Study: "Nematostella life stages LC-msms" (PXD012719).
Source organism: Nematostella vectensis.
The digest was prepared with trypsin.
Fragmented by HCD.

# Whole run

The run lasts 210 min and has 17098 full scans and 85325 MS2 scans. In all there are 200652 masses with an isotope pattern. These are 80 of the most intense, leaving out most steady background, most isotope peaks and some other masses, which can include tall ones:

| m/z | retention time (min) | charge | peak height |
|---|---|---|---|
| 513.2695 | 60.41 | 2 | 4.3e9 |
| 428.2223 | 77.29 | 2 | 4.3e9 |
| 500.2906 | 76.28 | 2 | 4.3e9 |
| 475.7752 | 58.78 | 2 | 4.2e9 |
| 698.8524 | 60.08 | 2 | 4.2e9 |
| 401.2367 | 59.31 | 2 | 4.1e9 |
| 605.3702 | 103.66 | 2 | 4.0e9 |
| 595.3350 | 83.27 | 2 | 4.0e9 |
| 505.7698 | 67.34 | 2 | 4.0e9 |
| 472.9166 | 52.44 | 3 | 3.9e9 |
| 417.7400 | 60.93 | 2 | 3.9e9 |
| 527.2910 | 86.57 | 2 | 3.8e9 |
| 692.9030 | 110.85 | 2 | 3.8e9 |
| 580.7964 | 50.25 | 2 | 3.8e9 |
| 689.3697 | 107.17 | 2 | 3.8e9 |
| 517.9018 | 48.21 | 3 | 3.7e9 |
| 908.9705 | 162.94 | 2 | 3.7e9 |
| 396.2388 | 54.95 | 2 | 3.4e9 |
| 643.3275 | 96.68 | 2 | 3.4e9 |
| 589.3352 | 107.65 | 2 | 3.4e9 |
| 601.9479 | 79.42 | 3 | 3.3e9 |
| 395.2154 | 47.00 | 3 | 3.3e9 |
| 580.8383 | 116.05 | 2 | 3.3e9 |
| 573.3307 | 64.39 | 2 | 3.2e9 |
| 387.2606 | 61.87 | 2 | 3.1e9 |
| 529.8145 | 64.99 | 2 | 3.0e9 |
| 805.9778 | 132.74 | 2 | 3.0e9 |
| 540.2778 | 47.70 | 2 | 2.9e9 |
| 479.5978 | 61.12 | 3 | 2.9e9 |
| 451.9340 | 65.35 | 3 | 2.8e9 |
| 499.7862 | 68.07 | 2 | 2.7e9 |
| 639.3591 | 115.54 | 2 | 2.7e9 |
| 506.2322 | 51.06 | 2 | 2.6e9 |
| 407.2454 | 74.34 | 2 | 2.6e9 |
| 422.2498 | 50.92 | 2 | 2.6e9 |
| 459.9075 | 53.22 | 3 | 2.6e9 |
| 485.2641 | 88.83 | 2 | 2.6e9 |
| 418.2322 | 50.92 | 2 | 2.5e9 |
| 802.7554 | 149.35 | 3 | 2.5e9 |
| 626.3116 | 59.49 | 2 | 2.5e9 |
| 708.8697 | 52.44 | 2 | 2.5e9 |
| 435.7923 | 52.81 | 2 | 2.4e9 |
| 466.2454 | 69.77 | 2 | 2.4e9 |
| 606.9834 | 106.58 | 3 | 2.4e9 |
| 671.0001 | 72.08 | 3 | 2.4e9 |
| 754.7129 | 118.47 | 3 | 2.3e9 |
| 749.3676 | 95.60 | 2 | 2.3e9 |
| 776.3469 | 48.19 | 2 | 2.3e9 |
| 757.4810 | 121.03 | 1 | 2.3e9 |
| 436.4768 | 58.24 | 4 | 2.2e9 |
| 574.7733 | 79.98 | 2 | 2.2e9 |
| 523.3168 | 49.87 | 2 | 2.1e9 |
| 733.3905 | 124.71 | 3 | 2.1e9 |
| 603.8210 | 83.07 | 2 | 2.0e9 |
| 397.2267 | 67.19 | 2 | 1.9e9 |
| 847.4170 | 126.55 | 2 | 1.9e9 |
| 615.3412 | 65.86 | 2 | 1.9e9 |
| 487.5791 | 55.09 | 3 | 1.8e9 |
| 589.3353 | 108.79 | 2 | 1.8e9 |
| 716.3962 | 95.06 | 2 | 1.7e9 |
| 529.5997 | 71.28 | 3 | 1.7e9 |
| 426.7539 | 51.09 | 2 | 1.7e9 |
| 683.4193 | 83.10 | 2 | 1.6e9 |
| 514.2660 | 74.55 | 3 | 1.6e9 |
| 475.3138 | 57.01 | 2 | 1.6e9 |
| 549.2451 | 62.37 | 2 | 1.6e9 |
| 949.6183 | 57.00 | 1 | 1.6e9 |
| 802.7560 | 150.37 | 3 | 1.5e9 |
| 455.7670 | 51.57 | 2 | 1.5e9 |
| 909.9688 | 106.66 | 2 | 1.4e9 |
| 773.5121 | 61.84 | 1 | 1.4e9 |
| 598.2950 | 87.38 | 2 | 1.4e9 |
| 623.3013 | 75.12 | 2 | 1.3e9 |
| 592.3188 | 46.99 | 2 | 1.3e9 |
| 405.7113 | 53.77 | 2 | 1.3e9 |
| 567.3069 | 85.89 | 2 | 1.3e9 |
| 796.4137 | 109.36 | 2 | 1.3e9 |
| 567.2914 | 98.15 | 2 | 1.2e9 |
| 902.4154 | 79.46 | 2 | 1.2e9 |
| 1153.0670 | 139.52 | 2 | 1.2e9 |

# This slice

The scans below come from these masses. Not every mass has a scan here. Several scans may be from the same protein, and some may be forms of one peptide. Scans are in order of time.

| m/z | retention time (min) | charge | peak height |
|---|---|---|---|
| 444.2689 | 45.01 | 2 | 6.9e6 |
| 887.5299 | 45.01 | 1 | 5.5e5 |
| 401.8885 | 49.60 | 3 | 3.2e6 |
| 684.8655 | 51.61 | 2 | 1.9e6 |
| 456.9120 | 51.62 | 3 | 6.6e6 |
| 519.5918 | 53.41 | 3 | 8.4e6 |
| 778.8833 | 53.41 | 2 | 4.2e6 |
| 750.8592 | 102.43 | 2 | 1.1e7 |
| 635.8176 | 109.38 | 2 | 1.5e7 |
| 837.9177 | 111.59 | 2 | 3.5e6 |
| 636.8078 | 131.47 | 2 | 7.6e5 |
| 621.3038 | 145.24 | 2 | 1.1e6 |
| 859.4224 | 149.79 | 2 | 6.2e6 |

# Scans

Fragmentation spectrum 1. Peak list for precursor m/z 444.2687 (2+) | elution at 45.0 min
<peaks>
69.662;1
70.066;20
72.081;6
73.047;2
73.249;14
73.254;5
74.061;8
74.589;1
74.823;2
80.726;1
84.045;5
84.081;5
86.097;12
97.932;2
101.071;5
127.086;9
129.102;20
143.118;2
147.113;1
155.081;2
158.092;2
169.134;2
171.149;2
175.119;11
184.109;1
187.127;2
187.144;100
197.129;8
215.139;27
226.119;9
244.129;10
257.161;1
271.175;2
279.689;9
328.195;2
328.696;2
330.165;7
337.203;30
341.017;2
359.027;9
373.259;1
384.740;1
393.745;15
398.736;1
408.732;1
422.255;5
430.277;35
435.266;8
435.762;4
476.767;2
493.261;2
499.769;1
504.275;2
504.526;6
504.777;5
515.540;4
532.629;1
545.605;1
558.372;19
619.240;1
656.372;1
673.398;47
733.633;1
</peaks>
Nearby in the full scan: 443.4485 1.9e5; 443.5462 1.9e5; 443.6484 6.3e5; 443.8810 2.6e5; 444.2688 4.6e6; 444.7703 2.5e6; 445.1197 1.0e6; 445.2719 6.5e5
Putative peptide: TLDKGVVR - 0.99
Assigned peaks: 187.144: a2, 673.398: y6, 430.277: y4, 337.203: y6++, 215.139: b2, 558.372: y5, 393.745: y7++, 86.097: L/I immonium, 175.119: y1, 244.129: internal DK, 279.689: y5++, 74.061: a1, 197.129: b2-H2O, 435.266: parent-H2O++, 330.165: b3, 72.081: V immonium, 84.081: K-NH3 immonium, 271.175: y5-NH3++, 158.092: y1-NH3, 328.195: y6-H2O++, 656.372: y6-NH3, 373.259: y3, 384.740: y7-H2O++, 257.161: y2-NH3

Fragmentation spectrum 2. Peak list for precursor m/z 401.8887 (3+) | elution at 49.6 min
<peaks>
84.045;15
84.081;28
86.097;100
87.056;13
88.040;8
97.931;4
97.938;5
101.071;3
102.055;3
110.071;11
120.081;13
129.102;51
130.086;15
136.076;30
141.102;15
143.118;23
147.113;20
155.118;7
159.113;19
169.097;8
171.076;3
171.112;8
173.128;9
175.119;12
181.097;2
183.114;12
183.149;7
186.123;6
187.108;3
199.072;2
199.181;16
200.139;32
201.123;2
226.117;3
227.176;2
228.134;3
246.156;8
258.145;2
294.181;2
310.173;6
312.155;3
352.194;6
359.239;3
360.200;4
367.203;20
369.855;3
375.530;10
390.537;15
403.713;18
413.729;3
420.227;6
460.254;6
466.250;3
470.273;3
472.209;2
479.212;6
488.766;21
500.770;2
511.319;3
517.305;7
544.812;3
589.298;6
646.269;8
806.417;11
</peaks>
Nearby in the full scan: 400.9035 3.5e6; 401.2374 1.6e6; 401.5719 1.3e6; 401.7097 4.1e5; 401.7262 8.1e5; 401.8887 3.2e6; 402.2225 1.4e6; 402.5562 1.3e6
Putative peptide: NLGLSNK[Carbamidomethyl]C[Carbamidomethyl]LK - 0.70; alternatively another sequence or form - 0.30
Assigned peaks: 86.097: L/I immonium, 129.102: y1-H2O, 200.139: a2, 84.081: K-NH3 immonium, 488.766: y8++, 147.113: y1, 403.713: y6++, 130.086: y1-NH3, 87.056: a1, 806.417: y6, 460.254: y7++, 420.227: y3, 360.200: y5++, 228.134: b2, 258.145: internal GLS

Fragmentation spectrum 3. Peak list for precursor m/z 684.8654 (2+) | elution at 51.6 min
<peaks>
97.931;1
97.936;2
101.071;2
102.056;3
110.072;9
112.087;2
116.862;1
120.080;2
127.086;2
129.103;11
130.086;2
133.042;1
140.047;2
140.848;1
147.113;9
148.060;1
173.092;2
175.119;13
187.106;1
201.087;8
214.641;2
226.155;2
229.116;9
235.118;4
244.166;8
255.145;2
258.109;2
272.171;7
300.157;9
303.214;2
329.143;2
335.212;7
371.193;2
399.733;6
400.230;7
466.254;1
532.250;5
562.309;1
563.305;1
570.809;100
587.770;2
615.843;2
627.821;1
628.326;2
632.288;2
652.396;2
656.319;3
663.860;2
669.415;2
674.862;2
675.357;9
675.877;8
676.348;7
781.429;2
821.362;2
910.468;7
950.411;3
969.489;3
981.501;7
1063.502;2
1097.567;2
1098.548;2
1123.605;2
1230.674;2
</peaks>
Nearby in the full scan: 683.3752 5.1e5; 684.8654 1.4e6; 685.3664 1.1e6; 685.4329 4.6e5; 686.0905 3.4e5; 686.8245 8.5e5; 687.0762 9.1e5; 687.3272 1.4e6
Putative peptide: IDAAAEELRQPR - 0.99
Assigned peaks: 570.809: y10++, 175.119: y1, 300.157: b3, 229.116: b2, 201.087: internal AE, 272.171: y2, 910.468: y7-NH3, 400.230: y3, 676.348: parent-NH3++, 981.501: y8-NH3, 399.733: y6++, 102.056: E immonium, 781.429: y6-NH3, 371.193: b4, 173.092: internal AE-CO, 112.087: R-NH3 immonium, 1097.567: b10, 255.145: y2-NH3, 669.415: y5, 652.396: y5-NH3, 628.326: y11++, 101.071: Q immonium, 258.109: internal DAA, 329.143: internal DAAA

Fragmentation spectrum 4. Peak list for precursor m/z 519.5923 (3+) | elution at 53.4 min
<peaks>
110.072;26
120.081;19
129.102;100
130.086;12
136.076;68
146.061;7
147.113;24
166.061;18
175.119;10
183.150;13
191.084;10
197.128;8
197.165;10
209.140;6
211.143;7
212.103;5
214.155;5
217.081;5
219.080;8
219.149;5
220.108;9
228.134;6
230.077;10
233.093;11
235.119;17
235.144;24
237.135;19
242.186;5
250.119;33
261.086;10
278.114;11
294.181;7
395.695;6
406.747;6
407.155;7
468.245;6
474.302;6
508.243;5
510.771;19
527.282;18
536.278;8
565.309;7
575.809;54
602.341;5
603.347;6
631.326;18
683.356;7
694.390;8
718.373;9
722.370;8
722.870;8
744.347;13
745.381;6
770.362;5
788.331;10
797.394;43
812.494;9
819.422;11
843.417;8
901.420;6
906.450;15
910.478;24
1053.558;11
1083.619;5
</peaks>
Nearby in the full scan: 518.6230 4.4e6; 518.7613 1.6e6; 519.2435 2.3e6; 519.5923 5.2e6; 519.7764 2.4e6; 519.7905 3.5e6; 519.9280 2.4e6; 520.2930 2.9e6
Putative peptide: NYEPPIVHEETTK - 0.99
Assigned peaks: 129.102: y1-H2O, 136.076: Y immonium, 575.809: y10++, 250.119: a2, 110.072: H immonium, 147.113: y1, 527.282: y9++, 631.326: y11-H2O++, 744.347: y6, 130.086: y1-NH3, 278.114: b2, 1053.558: y9, 261.086: b2-NH3, 843.417: y7, 407.155: b3

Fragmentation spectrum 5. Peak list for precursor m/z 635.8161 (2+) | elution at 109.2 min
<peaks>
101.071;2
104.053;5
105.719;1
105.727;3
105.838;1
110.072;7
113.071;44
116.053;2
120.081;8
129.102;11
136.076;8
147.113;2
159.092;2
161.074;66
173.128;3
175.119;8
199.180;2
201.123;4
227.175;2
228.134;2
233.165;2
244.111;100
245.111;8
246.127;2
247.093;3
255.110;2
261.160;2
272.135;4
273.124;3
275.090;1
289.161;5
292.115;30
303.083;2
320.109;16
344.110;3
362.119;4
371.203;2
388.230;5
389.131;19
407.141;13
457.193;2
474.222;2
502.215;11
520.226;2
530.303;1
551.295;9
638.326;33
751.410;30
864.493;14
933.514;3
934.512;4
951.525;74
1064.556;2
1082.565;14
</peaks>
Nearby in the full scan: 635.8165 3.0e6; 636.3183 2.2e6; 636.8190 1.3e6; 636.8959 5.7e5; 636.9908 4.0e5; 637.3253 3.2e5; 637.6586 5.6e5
Putative peptide: [Carbamidomethyl]-MMSLLSYVNR - 0.60; alternatively M[Carbamidomethyl]MSLLSYVNR - 0.25
Same sequence; the site is what is uncertain.
Assigned peaks for the leading candidate: 951.525: y8, 161.074: a1, 638.326: y5, 292.115: a2, 751.410: y6, 389.131: b3-H2O, 320.109: b2, 864.493: y7, 1082.565: y9, 407.141: b3, 502.215: b4-H2O, 551.295: y4, 136.076: Y immonium, 175.119: y1, 388.230: y3, 289.161: y2, 104.053: M immonium, 272.135: y2-NH3, 201.123: internal SL, 173.128: internal SL-CO, 933.514: y8-H2O, 199.180: internal LL-CO, 1064.556: y9-H2O, 371.203: y3-NH3, 520.226: b4, 227.175: internal LL

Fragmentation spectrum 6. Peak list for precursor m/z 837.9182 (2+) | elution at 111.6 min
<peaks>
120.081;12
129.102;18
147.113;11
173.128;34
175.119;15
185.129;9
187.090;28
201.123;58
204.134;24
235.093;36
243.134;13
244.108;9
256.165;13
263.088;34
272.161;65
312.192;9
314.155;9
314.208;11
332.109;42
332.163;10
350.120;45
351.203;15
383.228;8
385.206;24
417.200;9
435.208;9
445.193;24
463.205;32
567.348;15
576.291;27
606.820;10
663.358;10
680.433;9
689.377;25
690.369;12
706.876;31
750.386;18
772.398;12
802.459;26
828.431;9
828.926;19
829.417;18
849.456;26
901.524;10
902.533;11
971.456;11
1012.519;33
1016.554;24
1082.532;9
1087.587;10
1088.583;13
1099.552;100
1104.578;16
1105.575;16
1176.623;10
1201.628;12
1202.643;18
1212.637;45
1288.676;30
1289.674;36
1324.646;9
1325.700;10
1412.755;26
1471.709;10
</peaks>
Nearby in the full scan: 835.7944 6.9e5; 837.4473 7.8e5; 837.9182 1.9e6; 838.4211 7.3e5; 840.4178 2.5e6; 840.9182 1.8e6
Putative peptide: MMSLLSYVNREFGK - 0.99
Assigned peaks: 1099.552: y9, 201.123: internal SL, 1212.637: y10, 350.120: b3, 332.109: b3-H2O, 235.093: a2, 173.128: internal SL-CO, 263.088: b2, 1012.519: y8, 463.205: b4, 706.876: y12++, 576.291: b5, 1412.755: y12, 849.456: y7, 445.193: b4-H2O, 204.134: y2, 828.926: parent-H2O++, 829.417: parent-NH3++, 750.386: y6, 129.102: y1-H2O, 351.203: y3, 120.081: F immonium, 772.398: y13++, 147.113: y1, 314.208: internal SLL, 332.163: internal MSL, 663.358: y11++, 1471.709: b12, 606.820: y10++, 435.208: a4, 1082.532: y9-NH3, 1324.646: b11, 314.155: internal MSL-H2O

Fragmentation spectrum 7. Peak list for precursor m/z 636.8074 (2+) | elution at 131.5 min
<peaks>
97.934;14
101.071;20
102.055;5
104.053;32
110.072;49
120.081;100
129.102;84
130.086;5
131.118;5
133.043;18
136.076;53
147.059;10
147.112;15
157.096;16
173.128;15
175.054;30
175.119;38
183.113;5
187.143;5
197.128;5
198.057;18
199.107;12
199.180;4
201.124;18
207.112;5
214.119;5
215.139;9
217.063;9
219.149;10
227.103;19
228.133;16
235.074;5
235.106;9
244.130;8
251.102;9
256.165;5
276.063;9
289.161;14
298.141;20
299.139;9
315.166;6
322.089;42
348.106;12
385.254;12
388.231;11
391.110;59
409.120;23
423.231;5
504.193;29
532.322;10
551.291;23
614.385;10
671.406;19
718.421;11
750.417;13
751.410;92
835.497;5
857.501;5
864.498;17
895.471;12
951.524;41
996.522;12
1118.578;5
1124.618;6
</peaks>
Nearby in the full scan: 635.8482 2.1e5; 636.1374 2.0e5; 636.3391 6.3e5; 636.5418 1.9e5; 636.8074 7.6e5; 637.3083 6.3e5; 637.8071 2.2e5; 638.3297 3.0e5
Putative peptide: [Carbamyl]-MM[Oxidation]SLLSYVNR - 0.90
Assigned peaks: 751.410: y6, 391.110: b3-H2O, 136.076: Y immonium, 322.089: b2, 951.524: y8, 175.119: y1, 104.053: M immonium, 175.054: b1, 504.193: b4-H2O, 551.291: y4, 409.120: b3, 201.124: internal SL, 864.498: y7, 173.128: internal SL-CO, 289.161: y2, 388.231: y3, 147.059: a1, 217.063: internal M[Oxidation]S-H2O, 251.102: internal SY, 214.119: internal VN, 183.113: internal SL-H2O, 235.074: internal M[Oxidation]S

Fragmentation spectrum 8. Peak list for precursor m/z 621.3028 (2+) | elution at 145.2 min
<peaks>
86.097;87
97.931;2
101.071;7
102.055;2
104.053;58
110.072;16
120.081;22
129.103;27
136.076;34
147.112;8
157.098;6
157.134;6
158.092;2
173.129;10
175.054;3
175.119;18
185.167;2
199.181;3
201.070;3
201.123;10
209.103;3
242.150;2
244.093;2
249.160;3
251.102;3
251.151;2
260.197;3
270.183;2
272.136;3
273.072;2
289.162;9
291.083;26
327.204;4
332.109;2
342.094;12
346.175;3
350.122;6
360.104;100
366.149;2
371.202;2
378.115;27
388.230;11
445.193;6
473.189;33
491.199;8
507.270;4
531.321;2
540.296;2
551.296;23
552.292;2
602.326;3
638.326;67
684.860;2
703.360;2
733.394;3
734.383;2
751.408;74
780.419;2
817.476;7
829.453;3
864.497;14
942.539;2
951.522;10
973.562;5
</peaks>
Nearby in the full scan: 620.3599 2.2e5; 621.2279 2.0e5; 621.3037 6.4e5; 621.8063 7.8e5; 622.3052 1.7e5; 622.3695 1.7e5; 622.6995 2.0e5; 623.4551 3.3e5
Compared with scan 7, this peptide measures about 31.01 Da lighter. Shared peaks include that scan's y1, y2, y3, y4, y6, y7 and y8. Shifted by that mass: that scan's b2 to 291.083, b3 to 378.115.
Putative peptide: [Formyl]-MMSLLSYVNR - 0.90
Assigned peaks: 360.104: b3-H2O, 86.097: L/I immonium, 751.408: y6, 638.326: y5, 104.053: M immonium, 136.076: Y immonium, 473.189: b4-H2O, 378.115: b3, 291.083: b2, 551.296: y4, 175.119: y1, 864.497: y7, 388.230: y3, 201.123: internal SL, 951.522: y8, 173.129: internal SL-CO, 289.162: y2, 491.199: b4, 350.122: a3, 272.136: y2-NH3, 733.394: y6-H2O, 251.102: internal SY, 273.072: b2-H2O, 371.202: y3-NH3, 734.383: y6-NH3, 158.092: y1-NH3

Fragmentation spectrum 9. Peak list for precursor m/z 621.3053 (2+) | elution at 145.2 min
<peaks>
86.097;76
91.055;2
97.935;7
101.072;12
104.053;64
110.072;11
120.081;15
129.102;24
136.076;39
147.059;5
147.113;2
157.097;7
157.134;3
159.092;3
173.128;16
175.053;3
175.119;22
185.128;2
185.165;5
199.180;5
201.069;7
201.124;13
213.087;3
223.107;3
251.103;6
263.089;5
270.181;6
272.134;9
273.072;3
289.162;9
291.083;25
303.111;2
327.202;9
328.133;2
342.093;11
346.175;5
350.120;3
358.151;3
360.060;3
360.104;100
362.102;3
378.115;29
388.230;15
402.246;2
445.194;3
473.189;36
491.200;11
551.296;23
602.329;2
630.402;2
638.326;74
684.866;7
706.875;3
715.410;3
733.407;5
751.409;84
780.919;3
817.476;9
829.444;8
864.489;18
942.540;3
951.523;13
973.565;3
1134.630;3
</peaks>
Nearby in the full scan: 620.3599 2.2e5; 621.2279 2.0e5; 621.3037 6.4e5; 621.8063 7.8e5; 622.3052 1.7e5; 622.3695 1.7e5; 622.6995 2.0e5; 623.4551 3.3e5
Same precursor as scan 8 and at about the same time. Shared peaks include scan 8's y1, y2, y3, y4, y5, y6, y7 and y8.
Putative peptide: [Formyl]-MMSLLSYVNR - 0.85; alternatively another sequence or form - 0.15
Assigned peaks: 360.104: b3-H2O, 751.409: y6, 86.097: L/I immonium, 638.326: y5, 104.053: M immonium, 136.076: Y immonium, 473.189: b4-H2O, 378.115: b3, 291.083: b2, 551.296: y4, 175.119: y1, 864.489: y7, 173.128: internal SL-CO, 388.230: y3, 951.523: y8, 201.124: internal SL, 491.200: b4, 289.162: y2, 272.134: y2-NH3, 251.103: internal SY, 263.089: a2, 273.072: b2-H2O, 223.107: internal SY-CO, 350.120: a3

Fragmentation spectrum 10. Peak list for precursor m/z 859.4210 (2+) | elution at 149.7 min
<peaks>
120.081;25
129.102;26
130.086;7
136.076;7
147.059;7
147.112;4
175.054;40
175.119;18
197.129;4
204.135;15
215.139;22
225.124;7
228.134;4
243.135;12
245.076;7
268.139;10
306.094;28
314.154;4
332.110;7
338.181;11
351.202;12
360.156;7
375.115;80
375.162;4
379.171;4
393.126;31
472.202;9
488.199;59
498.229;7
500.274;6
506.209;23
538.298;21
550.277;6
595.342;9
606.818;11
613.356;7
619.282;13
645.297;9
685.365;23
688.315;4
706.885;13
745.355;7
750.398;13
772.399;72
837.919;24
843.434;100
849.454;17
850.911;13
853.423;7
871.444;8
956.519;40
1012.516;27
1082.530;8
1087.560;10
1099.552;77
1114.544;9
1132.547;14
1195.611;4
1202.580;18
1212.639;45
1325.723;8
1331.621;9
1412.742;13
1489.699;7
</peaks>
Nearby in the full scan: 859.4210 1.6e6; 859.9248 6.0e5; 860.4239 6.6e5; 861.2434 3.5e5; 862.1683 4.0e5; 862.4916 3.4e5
Against scan 6, the neutral mass is about 43.01 Da heavier. Shared peaks include scan 6's y7, y8, y9, y10, y10++, y12, y12++ and y13++. Moved by the same mass: scan 6's b2 to 306.094, b3 to 393.126, b4 to 506.209.
Putative peptide: [Carbamyl]-MMSLLSYVNREFGK - 0.90
Assigned peaks: 375.115: b3-H2O, 1099.552: y9, 772.399: y13++, 488.199: b4-H2O, 1212.639: y10, 175.054: b1, 393.126: b3, 306.094: b2, 1012.516: y8, 129.102: y1-H2O, 120.081: F immonium, 506.209: b4, 849.454: y7, 204.135: y2, 850.911: parent-NH3++, 750.398: y6, 1412.742: y12, 706.885: y12++, 351.202: y3, 606.818: y10++, 1325.723: y11, 1082.530: y9-NH3, 147.059: a1, 130.086: y1-NH3, 136.076: Y immonium, 550.277: y9++, 147.112: y1, 688.315: b6-H2O, 1195.611: y10-NH3

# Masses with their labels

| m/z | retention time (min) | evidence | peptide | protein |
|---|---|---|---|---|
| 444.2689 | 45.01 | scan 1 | TLDKGVVR | Uncharacterized protein (A7T9L7) |
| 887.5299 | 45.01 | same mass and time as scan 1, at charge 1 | TLDKGVVR | Uncharacterized protein (A7T9L7) |
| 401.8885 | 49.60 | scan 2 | NLGLSNK[Carbamidomethyl]C[Carbamidomethyl]LK (uncertain) | Uncharacterized protein (A7T9L7), if the peptide is right |
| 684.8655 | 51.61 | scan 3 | IDAAAEELRQPR | Beta-ureidopropionase (A7SG03) |
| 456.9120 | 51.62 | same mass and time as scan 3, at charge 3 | IDAAAEELRQPR | Beta-ureidopropionase (A7SG03) |
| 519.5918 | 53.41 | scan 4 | NYEPPIVHEETTK | Beta-ureidopropionase (A7SG03) |
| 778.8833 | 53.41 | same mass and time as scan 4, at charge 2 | NYEPPIVHEETTK | Beta-ureidopropionase (A7SG03) |
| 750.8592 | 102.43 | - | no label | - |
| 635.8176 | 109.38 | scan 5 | [Carbamidomethyl]-MMSLLSYVNR (site uncertain) | Uncharacterized protein (A7T9L7) |
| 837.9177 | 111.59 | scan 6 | MMSLLSYVNREFGK | Uncharacterized protein (A7T9L7) |
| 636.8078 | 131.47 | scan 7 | [Carbamyl]-MM[Oxidation]SLLSYVNR | Uncharacterized protein (A7T9L7) |
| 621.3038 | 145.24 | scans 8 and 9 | [Formyl]-MMSLLSYVNR | Uncharacterized protein (A7T9L7) |
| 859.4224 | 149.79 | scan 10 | [Carbamyl]-MMSLLSYVNREFGK | Uncharacterized protein (A7T9L7) |

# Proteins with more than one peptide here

- Scans 1, 5, 6, 7, 8, 9 and 10: 3 peptides of Uncharacterized protein (NEMVEDRAFT_v1g224212, A7T9L7). These scans cover residues 126-147 of its 205 residues. Scan 2 may belong here too.
- Scans 3 and 4: 2 peptides of Beta-ureidopropionase (NEMVEDRAFT_v1g211696, A7SG03). These scans cover residues 58-69 and 347-359 of its 359 residues.